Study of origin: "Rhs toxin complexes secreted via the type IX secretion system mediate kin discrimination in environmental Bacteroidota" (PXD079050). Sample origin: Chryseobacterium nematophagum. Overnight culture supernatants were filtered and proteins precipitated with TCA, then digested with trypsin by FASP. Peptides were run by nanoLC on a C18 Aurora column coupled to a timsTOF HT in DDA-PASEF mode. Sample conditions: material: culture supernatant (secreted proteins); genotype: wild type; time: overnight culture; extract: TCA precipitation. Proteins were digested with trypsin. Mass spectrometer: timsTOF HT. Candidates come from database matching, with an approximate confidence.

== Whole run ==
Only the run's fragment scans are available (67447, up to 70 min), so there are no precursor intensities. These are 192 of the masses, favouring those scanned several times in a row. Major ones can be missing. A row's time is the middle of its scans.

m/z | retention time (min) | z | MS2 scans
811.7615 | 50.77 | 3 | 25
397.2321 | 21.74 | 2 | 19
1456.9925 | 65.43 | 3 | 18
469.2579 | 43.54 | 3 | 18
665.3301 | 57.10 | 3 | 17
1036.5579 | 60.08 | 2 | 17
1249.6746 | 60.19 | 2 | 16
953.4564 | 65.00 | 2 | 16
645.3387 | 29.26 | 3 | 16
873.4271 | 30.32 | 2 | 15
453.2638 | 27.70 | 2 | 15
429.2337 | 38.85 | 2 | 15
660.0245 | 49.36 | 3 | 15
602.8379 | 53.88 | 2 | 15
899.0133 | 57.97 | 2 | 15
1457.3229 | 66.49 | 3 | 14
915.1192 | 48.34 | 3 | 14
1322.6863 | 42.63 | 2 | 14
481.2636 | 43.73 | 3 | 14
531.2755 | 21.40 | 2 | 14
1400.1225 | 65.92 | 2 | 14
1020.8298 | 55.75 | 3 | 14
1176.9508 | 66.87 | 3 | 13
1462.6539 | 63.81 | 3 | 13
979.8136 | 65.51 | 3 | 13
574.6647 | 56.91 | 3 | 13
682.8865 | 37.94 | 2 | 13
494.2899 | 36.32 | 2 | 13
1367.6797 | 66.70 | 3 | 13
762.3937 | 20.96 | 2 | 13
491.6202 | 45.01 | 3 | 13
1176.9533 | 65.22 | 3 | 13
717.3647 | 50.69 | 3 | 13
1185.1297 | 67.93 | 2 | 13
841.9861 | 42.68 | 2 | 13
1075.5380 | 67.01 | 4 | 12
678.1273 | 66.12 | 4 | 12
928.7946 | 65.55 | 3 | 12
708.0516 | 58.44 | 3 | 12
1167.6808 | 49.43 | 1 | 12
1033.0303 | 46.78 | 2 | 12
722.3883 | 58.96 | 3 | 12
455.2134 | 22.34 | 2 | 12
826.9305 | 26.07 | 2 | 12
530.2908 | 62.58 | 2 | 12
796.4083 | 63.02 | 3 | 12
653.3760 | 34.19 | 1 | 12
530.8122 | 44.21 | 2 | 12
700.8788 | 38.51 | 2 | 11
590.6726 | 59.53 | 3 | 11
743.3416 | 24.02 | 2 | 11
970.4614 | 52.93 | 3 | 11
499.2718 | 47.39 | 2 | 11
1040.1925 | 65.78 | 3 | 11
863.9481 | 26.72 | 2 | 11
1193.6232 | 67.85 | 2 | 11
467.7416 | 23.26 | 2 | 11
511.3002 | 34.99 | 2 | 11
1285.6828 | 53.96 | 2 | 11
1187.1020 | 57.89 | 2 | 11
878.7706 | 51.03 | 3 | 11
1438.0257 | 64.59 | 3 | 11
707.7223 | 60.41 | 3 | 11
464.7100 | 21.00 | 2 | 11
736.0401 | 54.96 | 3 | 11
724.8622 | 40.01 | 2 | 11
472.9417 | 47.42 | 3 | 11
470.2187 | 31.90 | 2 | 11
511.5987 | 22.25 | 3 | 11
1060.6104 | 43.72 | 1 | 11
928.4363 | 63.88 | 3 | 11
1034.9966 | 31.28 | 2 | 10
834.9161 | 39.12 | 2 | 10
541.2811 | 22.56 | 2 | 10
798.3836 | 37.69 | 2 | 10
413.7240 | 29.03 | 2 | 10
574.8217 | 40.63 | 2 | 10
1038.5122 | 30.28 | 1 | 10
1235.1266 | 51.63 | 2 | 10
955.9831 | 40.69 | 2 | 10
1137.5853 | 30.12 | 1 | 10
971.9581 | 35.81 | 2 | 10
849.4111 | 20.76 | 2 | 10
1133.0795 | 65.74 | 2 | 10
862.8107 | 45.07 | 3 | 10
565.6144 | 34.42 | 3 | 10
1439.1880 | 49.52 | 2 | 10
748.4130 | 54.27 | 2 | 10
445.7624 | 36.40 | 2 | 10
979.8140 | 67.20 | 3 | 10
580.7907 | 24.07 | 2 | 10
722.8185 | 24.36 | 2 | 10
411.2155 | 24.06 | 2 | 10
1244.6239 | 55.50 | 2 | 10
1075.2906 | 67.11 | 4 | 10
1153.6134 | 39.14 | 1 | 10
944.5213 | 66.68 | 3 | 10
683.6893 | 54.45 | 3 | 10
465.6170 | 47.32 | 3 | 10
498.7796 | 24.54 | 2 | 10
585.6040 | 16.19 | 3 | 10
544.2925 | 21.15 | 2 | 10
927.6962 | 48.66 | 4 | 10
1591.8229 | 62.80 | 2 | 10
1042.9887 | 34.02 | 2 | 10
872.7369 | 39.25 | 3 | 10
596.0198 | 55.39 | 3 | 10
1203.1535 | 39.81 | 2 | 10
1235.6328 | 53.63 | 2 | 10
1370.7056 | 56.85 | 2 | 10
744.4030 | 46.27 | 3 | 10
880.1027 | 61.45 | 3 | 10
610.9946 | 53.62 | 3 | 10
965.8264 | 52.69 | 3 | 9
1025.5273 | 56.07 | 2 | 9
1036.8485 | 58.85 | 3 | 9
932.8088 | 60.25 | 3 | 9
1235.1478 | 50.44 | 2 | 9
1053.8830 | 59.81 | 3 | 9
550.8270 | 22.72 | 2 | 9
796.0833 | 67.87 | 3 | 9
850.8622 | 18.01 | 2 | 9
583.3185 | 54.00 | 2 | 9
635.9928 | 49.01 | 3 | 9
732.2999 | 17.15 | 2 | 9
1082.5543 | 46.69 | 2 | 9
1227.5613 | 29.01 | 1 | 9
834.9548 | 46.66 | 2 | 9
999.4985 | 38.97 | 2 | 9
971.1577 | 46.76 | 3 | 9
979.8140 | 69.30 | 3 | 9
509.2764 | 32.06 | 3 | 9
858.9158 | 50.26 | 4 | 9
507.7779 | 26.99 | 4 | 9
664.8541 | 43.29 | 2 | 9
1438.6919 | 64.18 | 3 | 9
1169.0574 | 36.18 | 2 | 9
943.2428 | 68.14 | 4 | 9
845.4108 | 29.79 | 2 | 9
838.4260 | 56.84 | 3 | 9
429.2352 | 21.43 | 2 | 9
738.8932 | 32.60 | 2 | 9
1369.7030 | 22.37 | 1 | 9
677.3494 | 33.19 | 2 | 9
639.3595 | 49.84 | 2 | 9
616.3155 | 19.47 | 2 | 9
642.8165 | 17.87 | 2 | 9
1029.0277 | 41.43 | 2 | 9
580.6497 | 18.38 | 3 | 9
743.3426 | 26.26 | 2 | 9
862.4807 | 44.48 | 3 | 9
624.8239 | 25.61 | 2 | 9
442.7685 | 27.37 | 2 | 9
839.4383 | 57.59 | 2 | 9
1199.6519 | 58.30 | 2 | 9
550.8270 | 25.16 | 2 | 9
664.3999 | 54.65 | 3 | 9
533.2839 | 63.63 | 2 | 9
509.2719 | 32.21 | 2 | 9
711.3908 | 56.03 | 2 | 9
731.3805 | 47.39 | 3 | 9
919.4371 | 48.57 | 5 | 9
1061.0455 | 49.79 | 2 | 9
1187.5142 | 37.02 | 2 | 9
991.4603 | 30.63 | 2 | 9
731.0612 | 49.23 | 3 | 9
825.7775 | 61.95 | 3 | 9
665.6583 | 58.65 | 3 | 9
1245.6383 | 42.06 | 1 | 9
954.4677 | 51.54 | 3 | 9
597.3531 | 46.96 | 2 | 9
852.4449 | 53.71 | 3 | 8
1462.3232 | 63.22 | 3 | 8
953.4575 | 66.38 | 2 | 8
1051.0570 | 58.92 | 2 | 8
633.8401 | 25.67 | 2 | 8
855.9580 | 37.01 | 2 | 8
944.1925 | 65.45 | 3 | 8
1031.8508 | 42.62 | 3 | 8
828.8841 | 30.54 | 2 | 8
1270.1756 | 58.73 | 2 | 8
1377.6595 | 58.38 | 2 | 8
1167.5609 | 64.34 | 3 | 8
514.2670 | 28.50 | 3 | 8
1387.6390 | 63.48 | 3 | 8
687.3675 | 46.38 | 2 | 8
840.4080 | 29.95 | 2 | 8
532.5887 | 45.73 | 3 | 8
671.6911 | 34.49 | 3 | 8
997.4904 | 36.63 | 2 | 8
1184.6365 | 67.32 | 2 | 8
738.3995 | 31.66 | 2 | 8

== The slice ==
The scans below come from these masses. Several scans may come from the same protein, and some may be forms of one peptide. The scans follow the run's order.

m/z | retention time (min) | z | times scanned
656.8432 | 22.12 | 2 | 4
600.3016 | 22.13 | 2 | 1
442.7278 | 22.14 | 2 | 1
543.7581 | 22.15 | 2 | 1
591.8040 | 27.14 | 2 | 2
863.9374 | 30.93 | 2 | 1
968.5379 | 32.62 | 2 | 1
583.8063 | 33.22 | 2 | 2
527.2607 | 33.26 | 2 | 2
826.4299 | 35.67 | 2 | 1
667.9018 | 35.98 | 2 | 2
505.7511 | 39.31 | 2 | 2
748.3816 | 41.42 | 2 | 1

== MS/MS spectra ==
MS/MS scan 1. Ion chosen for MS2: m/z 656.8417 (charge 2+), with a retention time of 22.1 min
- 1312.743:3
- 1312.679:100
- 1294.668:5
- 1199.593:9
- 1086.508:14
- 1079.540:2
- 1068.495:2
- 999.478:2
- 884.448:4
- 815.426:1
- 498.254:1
Fragment assignments:
- y4+, 498.254
- y7+ +TRE, 884.448
- y8+ +D, 999.478
- y9+ +S, 1086.508
- y10+ +L, 1199.593
- b7+, 815.426
- b9+ +YT, 1079.540
- y9-H2O+, 1068.495
- p+, 1312.679
Putative peptide: ILSDTREYTSK, 0.99
From: T9SS C-terminal target domain-containing protein (D1632_01190, A0A3M7LDK6)

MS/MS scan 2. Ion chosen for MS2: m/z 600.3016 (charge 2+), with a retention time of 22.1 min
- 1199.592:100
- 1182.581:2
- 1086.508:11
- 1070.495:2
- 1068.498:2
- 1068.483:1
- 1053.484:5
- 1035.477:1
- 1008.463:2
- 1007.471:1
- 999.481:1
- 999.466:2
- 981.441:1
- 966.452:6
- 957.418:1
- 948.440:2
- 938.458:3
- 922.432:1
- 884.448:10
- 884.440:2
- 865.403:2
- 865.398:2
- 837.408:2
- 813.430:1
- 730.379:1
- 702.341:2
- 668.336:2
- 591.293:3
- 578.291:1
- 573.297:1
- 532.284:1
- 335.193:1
Compared with scan 1, the neutral mass is about 113.08 Da lighter. Shared peaks include scan 1's y7+, y8+ and y9+. Shifted by that mass: scan 1's b7+ to 702.341 (b6+ here), b9+ to 966.452 (b8+ here).
Fragment assignments:
- y3+ +TSK, 335.193
- y7+, 884.448
- y8+ +D, 999.481
- y9+ +S, 1086.508
- b5+, 573.297
- b6+ +E, 702.341
- b7+ +Y, 865.403
- b8+ +T, 966.452
- b9+ +S, 1053.484
- y9-H2O+, 1068.498
- b8-H2O+, 948.440
- b9-H2O+, 1035.477
- a7+, 837.408
- a8+, 938.458
- p-H2O++, 591.293
- p+, 1199.592
Putative peptide: LSDTREYTSK, 0.99
From: T9SS C-terminal target domain-containing protein (D1632_01190, A0A3M7LDK6)

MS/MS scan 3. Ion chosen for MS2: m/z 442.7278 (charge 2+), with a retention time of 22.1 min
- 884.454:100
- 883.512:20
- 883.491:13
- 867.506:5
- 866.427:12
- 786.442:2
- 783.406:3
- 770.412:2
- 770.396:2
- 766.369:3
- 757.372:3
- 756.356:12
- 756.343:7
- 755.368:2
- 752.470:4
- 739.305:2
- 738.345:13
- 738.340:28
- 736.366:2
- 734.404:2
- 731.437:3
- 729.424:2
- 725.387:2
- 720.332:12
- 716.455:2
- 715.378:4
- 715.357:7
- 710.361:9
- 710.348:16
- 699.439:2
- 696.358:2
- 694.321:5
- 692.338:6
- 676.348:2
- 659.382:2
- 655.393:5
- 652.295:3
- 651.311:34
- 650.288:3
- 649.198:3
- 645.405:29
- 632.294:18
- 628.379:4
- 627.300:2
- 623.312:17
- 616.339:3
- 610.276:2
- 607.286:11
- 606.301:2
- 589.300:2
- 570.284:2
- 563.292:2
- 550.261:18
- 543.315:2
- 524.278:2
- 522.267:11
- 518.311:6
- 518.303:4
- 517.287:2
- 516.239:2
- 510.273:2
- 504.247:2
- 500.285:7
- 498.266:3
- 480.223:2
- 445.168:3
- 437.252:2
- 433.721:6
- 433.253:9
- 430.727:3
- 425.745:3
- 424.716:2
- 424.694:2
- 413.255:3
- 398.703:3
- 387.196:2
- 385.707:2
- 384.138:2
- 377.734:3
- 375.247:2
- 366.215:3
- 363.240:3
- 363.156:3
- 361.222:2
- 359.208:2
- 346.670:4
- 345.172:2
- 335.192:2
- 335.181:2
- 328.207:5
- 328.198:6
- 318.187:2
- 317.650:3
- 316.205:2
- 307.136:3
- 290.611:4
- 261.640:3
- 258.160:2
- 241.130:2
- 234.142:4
Relative to scan 2, this peptide measures about 315.15 Da lighter. The peaks in common include scan 2's y3+. Shifted by that mass: that scan's b6+ to 387.196 (b3+ here), b7+ to 550.261 (b4+ here), b8+ to 651.311 (b5+ here), b9+ to 738.340 (b6+ here).
Fragment assignments:
- y2+ +SK, 234.142
- y3+ +T, 335.192
- y4+ +Y, 498.266
- y5+ +E, 627.300
- y6+ +R, 783.406
- b2+ +TR, 258.160
- b3+ +E, 387.196
- b4+ +Y, 550.261
- b5+ +T, 651.311
- b6+ +S, 738.340
- y5-NH3+, 610.276
- y6-NH3+, 766.369
- b2-NH3+, 241.130
- b5-NH3++, 317.650
- b6-H2O+, 720.332
- a3+, 359.208
- a4+, 522.267
- a5+, 623.312
- a6+, 710.348
- p-H2O++, 433.721
- p+, 884.454
Putative peptide: TREYTSK, 0.98
From: T9SS C-terminal target domain-containing protein (D1632_01190, A0A3M7LDK6)

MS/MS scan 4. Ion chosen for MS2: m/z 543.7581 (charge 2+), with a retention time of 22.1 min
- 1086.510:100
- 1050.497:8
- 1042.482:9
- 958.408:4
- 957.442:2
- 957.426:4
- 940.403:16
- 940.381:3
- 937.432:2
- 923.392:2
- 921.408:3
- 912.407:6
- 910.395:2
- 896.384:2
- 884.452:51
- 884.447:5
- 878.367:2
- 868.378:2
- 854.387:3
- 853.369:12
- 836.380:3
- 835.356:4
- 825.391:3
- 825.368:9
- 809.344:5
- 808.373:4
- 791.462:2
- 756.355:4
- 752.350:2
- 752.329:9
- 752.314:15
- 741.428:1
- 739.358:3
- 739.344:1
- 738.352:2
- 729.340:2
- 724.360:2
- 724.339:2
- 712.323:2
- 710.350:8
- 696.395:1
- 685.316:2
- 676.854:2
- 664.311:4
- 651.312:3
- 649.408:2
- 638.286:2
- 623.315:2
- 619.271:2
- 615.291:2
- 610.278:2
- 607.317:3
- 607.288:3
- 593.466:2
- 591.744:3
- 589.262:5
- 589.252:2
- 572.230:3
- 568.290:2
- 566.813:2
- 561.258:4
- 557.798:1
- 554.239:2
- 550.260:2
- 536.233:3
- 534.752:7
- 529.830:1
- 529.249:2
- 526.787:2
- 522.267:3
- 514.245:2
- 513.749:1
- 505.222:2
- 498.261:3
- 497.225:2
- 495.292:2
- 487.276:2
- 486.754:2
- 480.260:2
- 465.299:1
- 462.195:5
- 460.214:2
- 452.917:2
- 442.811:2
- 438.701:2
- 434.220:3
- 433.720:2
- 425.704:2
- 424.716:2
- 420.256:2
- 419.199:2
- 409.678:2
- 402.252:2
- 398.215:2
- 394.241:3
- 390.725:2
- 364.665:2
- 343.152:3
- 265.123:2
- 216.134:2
Compared with scan 2, this peptide measures about 113.09 Da lighter. Recurring here: scan 2's y7+. Moved by the same mass: scan 2's b5+ to 460.214 (b4+ here), b6+ to 589.262 (b5+ here), b7+ to 752.314 (b6+ here), b8+ to 853.369 (b7+ here), b9+ to 940.403 (b8+ here).
Fragment assignments:
- y4+, 498.261
- y7+ +TRE, 884.447
- b4+, 460.214
- b5+ +E, 589.262
- b6+ +Y, 752.314
- b7+ +T, 853.369
- b8+ +S, 940.403
- y2-H2O+, 216.134
- y5-NH3+, 610.278
- y7-H2O++, 433.720
- y7-NH3++, 434.220
- b5-NH3+, 572.230
- b7-H2O+, 835.356
- b8-NH3+, 923.392
- b8-NH3++, 462.195
- a8+, 912.407
- p-H2O++, 534.752
- p+, 1086.510
Putative peptide: SDTREYTSK, 0.98
From: T9SS C-terminal target domain-containing protein (D1632_01190, A0A3M7LDK6)

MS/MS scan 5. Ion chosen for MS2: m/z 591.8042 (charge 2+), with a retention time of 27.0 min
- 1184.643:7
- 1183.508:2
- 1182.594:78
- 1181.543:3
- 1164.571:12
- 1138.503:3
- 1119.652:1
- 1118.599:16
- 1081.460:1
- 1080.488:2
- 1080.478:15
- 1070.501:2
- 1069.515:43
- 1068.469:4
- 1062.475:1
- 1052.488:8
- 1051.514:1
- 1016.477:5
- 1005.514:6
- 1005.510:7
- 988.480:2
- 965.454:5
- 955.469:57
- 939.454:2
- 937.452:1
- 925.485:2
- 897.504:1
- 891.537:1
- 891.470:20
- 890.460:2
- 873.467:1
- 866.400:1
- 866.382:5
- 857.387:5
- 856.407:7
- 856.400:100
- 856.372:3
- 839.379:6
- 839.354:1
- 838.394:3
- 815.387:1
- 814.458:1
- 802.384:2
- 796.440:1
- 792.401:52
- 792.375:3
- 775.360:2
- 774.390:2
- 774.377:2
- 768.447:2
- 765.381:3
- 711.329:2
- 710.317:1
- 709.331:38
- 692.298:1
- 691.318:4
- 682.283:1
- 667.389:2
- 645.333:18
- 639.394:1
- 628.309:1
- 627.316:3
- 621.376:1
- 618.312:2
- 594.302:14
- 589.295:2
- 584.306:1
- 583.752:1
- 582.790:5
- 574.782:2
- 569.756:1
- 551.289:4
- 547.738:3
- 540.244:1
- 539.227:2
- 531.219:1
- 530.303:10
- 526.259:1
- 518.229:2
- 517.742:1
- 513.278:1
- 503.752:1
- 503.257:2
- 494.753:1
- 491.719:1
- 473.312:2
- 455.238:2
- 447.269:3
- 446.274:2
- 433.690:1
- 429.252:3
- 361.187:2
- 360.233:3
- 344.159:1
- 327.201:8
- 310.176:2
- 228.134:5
Fragment assignments:
- y3+ +GKR, 360.233
- y4+ +S, 447.269
- y5+ +M[Oxidation], 594.302
- y6+ +D, 709.331
- y7+ +F, 856.400
- y8+ +V, 955.469
- y9+ +N, 1069.515
- b2+ +IN, 228.134
- b3+ +V, 327.201
- b5+ +FD, 589.295
- y4-H2O+, 429.252
- y5-CH4SO+, 530.303
- y6-CH4SO+, 645.333
- y6-H2O+, 691.318
- y6-NH3+, 692.298
- y7-CH4SO+, 792.401
- y7-H2O+, 838.394
- y7-NH3+, 839.379
- y8-CH4SO+, 891.470
- y8-H2O+, 937.452
- y9-CH4SO+, 1005.514
- y9-H2O+, 1051.514
- y9-NH3+, 1052.488
- y9-H2O++, 526.259
- b3-NH3+, 310.176
- p-H2O++, 582.790
- p+, 1182.594
- int(NVF), 361.187
Putative peptide: INVFDM[Oxidation]SGKR, 0.99
From: T9SS C-terminal target domain-containing protein (D1632_01190, A0A3M7LDK6)

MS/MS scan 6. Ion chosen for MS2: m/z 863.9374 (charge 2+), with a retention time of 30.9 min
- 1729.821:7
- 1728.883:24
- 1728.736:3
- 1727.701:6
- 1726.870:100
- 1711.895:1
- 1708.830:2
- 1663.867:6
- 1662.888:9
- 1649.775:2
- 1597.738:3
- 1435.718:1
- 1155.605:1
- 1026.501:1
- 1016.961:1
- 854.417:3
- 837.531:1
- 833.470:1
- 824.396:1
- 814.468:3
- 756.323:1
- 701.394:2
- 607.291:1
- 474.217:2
Fragment assignments:
- y9+, 1026.501
- b4+, 474.217
- b6+ +VK, 701.394
- b7+ +I, 814.468
- p+, 1726.870
Putative peptide: SKEEVKINVFDM[Oxidation]SGK, 0.60
From: T9SS C-terminal target domain-containing protein (D1632_01190, A0A3M7LDK6), if the peptide is right

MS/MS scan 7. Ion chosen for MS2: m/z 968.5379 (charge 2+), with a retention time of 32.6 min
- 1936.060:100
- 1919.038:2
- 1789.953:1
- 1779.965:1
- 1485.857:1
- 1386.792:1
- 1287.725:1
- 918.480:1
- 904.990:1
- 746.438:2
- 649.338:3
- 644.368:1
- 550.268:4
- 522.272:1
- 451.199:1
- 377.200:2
Fragment assignments:
- y3+ +TEK, 377.200
- y6+ +KIQ, 746.438
- y8+ +GD, 918.480
- y11+ +IKQ, 1287.725
- y11++, 644.368
- y12+ +V, 1386.792
- y13+ +V, 1485.857
- y15+ +YM, 1779.965
- b4+, 451.199
- b5+ +V, 550.268
- b6+ +V, 649.338
- b16+, 1789.953
- a5+, 522.272
- p+, 1936.060
Putative peptide: GVYMVVIKQGDKIQTEK, 0.99
From: T9SS C-terminal target domain-containing protein (D1632_01190, A0A3M7LDK6)

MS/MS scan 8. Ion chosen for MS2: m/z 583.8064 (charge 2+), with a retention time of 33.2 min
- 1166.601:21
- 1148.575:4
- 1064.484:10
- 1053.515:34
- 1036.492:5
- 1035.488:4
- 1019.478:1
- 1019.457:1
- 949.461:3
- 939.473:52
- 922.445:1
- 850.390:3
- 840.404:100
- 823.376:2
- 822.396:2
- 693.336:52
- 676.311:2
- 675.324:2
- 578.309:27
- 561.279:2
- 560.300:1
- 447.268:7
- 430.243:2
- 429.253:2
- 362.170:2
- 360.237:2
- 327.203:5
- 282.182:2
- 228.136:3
Relative to scan 5, this peptide measures about 16.00 Da lighter. Shared peaks include scan 5's b2+, b3+, y3+ and y4+. Moved by the same mass: that scan's y5+ to 578.309, y6+ to 693.336, y7+ to 840.404, y8+ to 939.473, y9+ to 1053.515.
Fragment assignments:
- y3+ +GKR, 360.237
- y4+ +S, 447.268
- y5+ +M, 578.309
- y6+ +D, 693.336
- y7+ +F, 840.404
- y8+ +V, 939.473
- y9+ +N, 1053.515
- b2+ +IN, 228.136
- b3+ +V, 327.203
- y4-H2O+, 429.253
- y4-NH3+, 430.243
- y5-H2O+, 560.300
- y5-NH3+, 561.279
- y6-H2O+, 675.324
- y6-NH3+, 676.311
- y7-H2O+, 822.396
- y7-NH3+, 823.376
- y8-NH3+, 922.445
- y9-NH3+, 1036.492
- p+, 1166.601
- int(VFD), 362.170
Putative peptide: INVFDMSGKR, 0.99
From: T9SS C-terminal target domain-containing protein (D1632_01190, A0A3M7LDK6)

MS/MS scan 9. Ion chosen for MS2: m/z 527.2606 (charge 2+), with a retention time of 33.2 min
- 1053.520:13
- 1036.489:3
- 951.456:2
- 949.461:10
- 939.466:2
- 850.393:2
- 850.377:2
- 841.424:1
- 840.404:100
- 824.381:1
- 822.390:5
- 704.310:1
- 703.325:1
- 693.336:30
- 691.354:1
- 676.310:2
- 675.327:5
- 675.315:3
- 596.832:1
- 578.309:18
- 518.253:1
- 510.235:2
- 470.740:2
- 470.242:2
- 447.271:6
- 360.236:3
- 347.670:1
Compared with scan 8, this peptide measures about 113.09 Da lighter. The peaks in common include that scan's y3+, y4+, y5+, y6+, y7+ and y8+.
Fragment assignments:
- y3+ +GKR, 360.236
- y4+ +S, 447.271
- y5+ +M, 578.309
- y6+ +D, 693.336
- y7+ +F, 840.404
- y8+ +V, 939.466
- y8++, 470.242
- y6-H2O+, 675.327
- y6-NH3+, 676.310
- y7-H2O+, 822.390
- p-H2O++, 518.253
- p+, 1053.520
- y8++ isotope, 470.740
Putative peptide: NVFDMSGKR, 0.99
From: T9SS C-terminal target domain-containing protein (D1632_01190, A0A3M7LDK6)

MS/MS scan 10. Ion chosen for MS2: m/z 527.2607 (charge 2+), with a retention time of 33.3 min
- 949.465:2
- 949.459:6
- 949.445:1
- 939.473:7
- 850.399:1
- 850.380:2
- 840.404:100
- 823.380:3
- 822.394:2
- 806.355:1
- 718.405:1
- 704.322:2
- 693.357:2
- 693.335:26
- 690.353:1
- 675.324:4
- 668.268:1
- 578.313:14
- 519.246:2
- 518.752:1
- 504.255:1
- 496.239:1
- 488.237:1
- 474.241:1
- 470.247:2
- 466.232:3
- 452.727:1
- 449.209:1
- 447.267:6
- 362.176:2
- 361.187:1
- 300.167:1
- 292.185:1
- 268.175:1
Same precursor as scan 9 and at about the same time. Shared peaks include scan 9's y4+, y5+, y6+, y7+ and y8+.
Fragment assignments:
- y4+, 447.267
- y5+ +M, 578.313
- y6+ +D, 693.335
- y7+ +F, 840.404
- y8+ +V, 939.473
- b3+ +NVF, 361.187
- y6-H2O+, 675.324
- y7-H2O+, 822.394
- y7-NH3+, 823.380
- p-NH3++, 518.752
Putative peptide: NVFDMSGKR, 0.99
From: T9SS C-terminal target domain-containing protein (D1632_01190, A0A3M7LDK6)

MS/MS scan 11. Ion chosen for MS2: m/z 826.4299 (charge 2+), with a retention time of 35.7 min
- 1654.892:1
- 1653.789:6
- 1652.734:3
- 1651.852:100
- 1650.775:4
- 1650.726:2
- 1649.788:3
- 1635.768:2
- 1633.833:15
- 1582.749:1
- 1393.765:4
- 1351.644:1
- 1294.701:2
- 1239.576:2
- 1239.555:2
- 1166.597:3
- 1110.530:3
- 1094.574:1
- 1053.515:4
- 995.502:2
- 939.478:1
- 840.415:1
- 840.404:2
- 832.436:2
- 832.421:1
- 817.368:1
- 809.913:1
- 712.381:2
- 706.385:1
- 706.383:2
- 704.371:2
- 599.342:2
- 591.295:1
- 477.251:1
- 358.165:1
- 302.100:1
Compared with scan 8, this peptide measures about 485.25 Da heavier. Recurring here: scan 8's y7+, y8+ and y9+.
Fragment assignments:
- y7+, 840.404
- y8+ +V, 939.478
- y9+ +N, 1053.515
- y10+ +I, 1166.597
- y11+ +K, 1294.701
- y12+ +V, 1393.765
- b3+ +EEV, 358.165
- b5+ +KI, 599.342
- p+, 1651.852
Putative peptide: EEVKINVFDMSGKR, 0.90
From: T9SS C-terminal target domain-containing protein (D1632_01190, A0A3M7LDK6)

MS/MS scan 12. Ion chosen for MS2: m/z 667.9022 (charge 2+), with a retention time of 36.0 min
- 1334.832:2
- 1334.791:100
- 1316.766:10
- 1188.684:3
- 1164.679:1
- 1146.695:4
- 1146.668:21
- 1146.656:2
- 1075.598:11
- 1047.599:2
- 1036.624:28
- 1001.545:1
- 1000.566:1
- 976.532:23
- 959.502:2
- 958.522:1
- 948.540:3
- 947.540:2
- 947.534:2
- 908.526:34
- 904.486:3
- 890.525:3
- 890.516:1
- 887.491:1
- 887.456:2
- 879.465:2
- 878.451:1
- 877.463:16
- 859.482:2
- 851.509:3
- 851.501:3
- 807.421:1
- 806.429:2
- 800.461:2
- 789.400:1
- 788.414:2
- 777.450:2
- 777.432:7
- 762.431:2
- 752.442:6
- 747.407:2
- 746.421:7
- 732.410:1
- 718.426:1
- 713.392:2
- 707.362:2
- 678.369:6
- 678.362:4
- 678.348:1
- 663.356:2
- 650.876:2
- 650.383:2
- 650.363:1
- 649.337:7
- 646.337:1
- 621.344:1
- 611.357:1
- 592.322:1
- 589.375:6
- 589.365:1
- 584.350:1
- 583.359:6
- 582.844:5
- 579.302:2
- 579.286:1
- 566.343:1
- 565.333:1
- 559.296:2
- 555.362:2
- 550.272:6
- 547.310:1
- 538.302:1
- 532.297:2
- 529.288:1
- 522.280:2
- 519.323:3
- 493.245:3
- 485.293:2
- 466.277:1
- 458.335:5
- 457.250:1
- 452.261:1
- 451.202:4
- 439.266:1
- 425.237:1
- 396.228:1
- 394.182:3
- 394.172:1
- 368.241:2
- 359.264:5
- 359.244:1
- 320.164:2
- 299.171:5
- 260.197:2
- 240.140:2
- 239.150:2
Fragment assignments:
- y2+ +IK, 260.197
- y3+ +V, 359.264
- y4+ +V, 458.335
- y5+ +M, 589.375
- y6+ +Y, 752.442
- y7+ +V, 851.509
- y8+ +G, 908.526
- y9+ +K, 1036.624
- y10+ +Q, 1164.679
- y10++, 582.844
- b3+ +GLQ, 299.171
- b6+ +KGV, 583.359
- b7+ +Y, 746.421
- b8+ +M, 877.463
- b9+ +V, 976.532
- b10+ +V, 1075.598
- b10++, 538.302
- b11+ +I, 1188.684
- b5-H2O+, 466.277
- b9-H2O+, 958.522
- b9-NH3+, 959.502
- a6+, 555.362
- a7+, 718.426
- a9+, 948.540
- a10+, 1047.599
- p+, 1334.791
- int(GVY), 320.164
- int(VYM), 394.182
- int(GVYM), 451.202
- int(VYMV), 493.245
Putative peptide: GLQKGVYMVVIK, 0.99
From: T9SS C-terminal target domain-containing protein (D1632_01190, A0A3M7LDK6)

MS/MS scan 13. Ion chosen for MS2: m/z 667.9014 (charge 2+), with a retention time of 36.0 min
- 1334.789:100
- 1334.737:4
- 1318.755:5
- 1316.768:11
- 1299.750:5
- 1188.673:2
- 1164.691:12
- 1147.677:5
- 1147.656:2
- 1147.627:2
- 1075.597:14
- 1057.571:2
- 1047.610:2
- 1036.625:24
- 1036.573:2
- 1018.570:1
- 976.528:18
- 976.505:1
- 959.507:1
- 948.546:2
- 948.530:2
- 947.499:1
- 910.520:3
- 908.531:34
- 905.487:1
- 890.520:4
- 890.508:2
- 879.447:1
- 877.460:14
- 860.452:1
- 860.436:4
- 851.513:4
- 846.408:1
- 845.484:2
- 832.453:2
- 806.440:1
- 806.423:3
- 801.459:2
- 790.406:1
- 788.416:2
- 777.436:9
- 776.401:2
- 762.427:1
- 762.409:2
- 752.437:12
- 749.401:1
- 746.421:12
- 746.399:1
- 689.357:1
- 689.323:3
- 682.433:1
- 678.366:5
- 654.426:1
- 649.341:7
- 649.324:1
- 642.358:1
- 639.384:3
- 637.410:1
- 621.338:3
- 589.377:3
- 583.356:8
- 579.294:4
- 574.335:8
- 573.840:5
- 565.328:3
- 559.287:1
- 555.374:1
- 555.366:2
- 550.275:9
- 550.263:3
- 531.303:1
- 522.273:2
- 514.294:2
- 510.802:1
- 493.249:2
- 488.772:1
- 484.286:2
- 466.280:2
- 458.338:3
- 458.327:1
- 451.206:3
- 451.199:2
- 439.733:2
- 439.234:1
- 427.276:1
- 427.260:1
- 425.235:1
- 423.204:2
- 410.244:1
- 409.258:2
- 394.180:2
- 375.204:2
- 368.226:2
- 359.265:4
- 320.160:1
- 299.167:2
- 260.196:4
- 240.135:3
The same precursor as scan 12 and at about the same time. Shared peaks include that scan's y3+, y4+, y5+, y6+, y7+, y8+, y9+ and y10+.
Fragment assignments:
- y2+ +IK, 260.196
- y3+ +V, 359.265
- y4+ +V, 458.338
- y5+ +M, 589.377
- y6+ +Y, 752.437
- y7+ +V, 851.513
- y8+ +G, 908.531
- y9+ +K, 1036.625
- y10+ +Q, 1164.691
- y11++ +L, 639.384
- b3+ +GLQ, 299.167
- b4+ +K, 427.260
- b5+ +G, 484.286
- b6+ +V, 583.356
- b7+ +Y, 746.421
- b8+ +M, 877.460
- b8++, 439.234
- b9+ +V, 976.528
- b9++, 488.772
- b10+ +V, 1075.597
- b11+ +I, 1188.673
- y10-NH3+, 1147.656
- y10-NH3++, 574.335
- b4-H2O+, 409.258
- b4-NH3+, 410.244
- b5-H2O+, 466.280
- b8-NH3+, 860.436
- b9-NH3+, 959.507
- b10-H2O+, 1057.571
- a9+, 948.530
- p+, 1334.789
- int(GVY), 320.160
- int(VYM), 394.180
- int(GVYM), 451.199
- int(VYMV), 493.249
- b8++ isotope, 439.733
Putative peptide: GLQKGVYMVVIK, 0.99
From: T9SS C-terminal target domain-containing protein (D1632_01190, A0A3M7LDK6)

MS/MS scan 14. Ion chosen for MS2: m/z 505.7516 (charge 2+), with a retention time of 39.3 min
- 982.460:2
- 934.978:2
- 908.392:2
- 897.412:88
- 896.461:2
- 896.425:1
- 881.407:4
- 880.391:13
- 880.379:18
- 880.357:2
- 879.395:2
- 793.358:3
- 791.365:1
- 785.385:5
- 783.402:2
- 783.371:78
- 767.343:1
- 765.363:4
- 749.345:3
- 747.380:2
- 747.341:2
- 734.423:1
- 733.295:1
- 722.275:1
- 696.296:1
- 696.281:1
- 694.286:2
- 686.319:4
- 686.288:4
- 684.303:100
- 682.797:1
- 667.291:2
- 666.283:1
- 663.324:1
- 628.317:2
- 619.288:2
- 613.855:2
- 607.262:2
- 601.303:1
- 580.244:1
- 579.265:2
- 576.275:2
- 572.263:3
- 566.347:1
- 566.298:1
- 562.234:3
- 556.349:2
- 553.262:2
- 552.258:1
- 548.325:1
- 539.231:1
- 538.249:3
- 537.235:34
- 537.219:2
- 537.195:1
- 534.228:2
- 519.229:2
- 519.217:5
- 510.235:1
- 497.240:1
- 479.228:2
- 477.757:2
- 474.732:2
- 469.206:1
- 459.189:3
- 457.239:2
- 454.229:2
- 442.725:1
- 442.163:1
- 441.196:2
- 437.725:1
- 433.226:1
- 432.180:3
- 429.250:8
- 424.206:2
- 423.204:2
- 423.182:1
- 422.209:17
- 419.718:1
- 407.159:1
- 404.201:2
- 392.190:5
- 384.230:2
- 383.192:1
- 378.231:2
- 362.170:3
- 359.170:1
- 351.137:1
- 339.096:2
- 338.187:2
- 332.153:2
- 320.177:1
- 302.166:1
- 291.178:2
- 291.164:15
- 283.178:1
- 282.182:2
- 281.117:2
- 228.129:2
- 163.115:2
Compared with scan 8, this peptide measures about 156.11 Da lighter. Moved by the same mass: scan 8's y4+ to 291.164 (y3+ here), y5+ to 422.209 (y4+ here), y6+ to 537.235 (y5+ here), y7+ to 684.303 (y6+ here), y8+ to 783.371 (y7+ here).
Fragment assignments:
- y3+ +SGK, 291.164
- y4+ +M, 422.209
- y5+ +D, 537.235
- y6+ +F, 684.303
- y7+ +V, 783.371
- y7++, 392.190
- y8+ +N, 897.412
- y4-H2O+, 404.201
- y7-H2O+, 765.363
- y8-NH3+, 880.391
- p-NH3++, 497.240
- int(VFD), 362.170
Putative peptide: INVFDMSGK, 0.99
From: T9SS C-terminal target domain-containing protein (D1632_01190, A0A3M7LDK6)

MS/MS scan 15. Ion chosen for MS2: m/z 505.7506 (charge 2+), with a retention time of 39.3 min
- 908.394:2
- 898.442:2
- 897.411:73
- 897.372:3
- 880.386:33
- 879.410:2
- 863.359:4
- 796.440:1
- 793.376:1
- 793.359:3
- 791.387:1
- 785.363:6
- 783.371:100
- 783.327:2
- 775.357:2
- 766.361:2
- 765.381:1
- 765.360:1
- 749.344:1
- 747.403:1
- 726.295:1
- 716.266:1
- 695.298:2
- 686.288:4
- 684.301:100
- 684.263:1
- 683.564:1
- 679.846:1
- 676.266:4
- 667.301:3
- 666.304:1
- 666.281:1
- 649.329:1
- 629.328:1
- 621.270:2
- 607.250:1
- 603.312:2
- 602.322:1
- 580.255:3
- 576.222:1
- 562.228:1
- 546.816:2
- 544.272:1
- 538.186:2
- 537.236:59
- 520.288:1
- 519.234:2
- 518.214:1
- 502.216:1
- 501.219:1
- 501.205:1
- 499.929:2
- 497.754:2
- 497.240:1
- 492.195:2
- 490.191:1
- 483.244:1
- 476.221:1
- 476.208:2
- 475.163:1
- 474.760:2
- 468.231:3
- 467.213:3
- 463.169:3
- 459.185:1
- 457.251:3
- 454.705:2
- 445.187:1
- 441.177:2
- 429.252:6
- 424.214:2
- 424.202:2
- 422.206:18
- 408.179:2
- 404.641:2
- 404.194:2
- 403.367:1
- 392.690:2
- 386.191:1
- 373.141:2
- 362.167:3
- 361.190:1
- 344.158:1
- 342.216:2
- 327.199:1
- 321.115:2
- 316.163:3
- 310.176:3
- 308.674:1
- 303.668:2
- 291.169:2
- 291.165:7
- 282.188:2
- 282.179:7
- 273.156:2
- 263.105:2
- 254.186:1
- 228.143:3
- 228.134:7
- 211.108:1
The same precursor as scan 14 and at about the same time. The peaks in common include that scan's y3+, y4+, y5+, y6+, y7+ and y8+.
Fragment assignments:
- y3+ +SGK, 291.165
- y4+ +M, 422.206
- y5+ +D, 537.236
- y6+ +F, 684.301
- y7+ +V, 783.371
- y8+ +N, 897.411
- b2+ +IN, 228.134
- b3+ +V, 327.199
- y3-H2O+, 273.156
- y4-H2O+, 404.194
- y6-H2O+, 666.281
- y7-H2O+, 765.360
- y8-H2O+, 879.410
- y8-NH3+, 880.386
- b2-NH3+, 211.108
- b3-NH3+, 310.176
- b4-NH3+, 457.251
- p-NH3++, 497.240
- int(NVF), 361.190
Putative peptide: INVFDMSGK, 0.99
From: T9SS C-terminal target domain-containing protein (D1632_01190, A0A3M7LDK6)

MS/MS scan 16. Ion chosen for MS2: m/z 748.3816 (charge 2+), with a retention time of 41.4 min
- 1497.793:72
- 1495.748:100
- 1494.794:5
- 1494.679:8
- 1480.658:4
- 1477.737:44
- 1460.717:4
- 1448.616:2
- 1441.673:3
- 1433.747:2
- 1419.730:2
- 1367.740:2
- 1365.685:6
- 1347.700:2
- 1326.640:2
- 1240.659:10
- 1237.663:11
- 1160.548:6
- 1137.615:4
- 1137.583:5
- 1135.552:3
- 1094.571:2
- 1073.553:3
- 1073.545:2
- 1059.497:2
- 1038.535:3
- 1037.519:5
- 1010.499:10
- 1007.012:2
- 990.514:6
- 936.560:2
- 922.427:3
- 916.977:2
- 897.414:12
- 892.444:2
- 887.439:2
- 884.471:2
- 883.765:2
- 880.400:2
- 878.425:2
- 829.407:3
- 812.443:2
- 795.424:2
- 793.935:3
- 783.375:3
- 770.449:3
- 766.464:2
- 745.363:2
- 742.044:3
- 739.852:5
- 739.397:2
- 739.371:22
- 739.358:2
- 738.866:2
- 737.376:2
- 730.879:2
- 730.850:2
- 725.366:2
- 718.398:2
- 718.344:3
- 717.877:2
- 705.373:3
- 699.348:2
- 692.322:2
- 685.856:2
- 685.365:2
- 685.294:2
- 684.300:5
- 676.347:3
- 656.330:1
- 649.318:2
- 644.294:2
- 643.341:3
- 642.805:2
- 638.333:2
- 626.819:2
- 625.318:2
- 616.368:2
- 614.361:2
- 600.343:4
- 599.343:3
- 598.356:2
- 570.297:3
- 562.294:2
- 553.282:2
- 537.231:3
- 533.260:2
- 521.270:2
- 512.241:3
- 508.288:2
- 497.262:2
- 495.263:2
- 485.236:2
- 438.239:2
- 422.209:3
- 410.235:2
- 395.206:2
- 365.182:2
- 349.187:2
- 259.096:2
Compared with scan 11, the neutral mass is about 156.10 Da lighter. The peaks in common include that scan's b5+. Shifted by that mass: that scan's y7+ to 684.300 (y6+ here), y8+ to 783.375 (y7+ here), y9+ to 897.414 (y8+ here), y10+ to 1010.499 (y9+ here), y12+ to 1237.663 (y11+ here).
Fragment assignments:
- y4+, 422.209
- y5+ +D, 537.231
- y6+ +F, 684.300
- y7+ +V, 783.375
- y8+ +N, 897.414
- y9+ +I, 1010.499
- y11+ +VK, 1237.663
- b2+ +EE, 259.096
- b5+ +VKI, 599.343
- b7+ +NV, 812.443
- y8-NH3+, 880.400
- b7-NH3+, 795.424
- p-H2O++, 739.371
- p-NH3++, 739.852
- p+, 1495.748
Putative peptide: EEVKINVFDMSGK, 0.99
From: T9SS C-terminal target domain-containing protein (D1632_01190, A0A3M7LDK6)

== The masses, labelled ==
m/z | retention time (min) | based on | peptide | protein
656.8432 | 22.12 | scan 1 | ILSDTREYTSK | T9SS C-terminal target domain-containing protein (A0A3M7LDK6)
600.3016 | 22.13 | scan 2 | LSDTREYTSK | T9SS C-terminal target domain-containing protein (A0A3M7LDK6)
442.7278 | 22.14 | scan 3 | TREYTSK | T9SS C-terminal target domain-containing protein (A0A3M7LDK6)
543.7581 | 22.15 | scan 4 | SDTREYTSK | T9SS C-terminal target domain-containing protein (A0A3M7LDK6)
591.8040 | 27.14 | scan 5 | INVFDM[Oxidation]SGKR | T9SS C-terminal target domain-containing protein (A0A3M7LDK6)
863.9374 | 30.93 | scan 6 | SKEEVKINVFDM[Oxidation]SGK (uncertain) | T9SS C-terminal target domain-containing protein (A0A3M7LDK6), if the peptide is right
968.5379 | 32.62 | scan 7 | GVYMVVIKQGDKIQTEK | T9SS C-terminal target domain-containing protein (A0A3M7LDK6)
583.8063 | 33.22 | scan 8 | INVFDMSGKR | T9SS C-terminal target domain-containing protein (A0A3M7LDK6)
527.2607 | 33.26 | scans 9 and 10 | NVFDMSGKR | T9SS C-terminal target domain-containing protein (A0A3M7LDK6)
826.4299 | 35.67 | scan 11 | EEVKINVFDMSGKR | T9SS C-terminal target domain-containing protein (A0A3M7LDK6)
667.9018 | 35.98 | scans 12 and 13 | GLQKGVYMVVIK | T9SS C-terminal target domain-containing protein (A0A3M7LDK6)
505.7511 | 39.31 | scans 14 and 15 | INVFDMSGK | T9SS C-terminal target domain-containing protein (A0A3M7LDK6)
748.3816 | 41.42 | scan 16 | EEVKINVFDMSGK | T9SS C-terminal target domain-containing protein (A0A3M7LDK6)

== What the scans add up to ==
- Scans 1, 2, 3, 4, 5, 7, 8, 9, 10, 11, 12, 13, 14, 15 and 16: 11 peptides of T9SS C-terminal target domain-containing protein (D1632_01190, A0A3M7LDK6). These scans cover residues 800-824 and 831-851 of its 855 residues. Scan 6 may belong here too.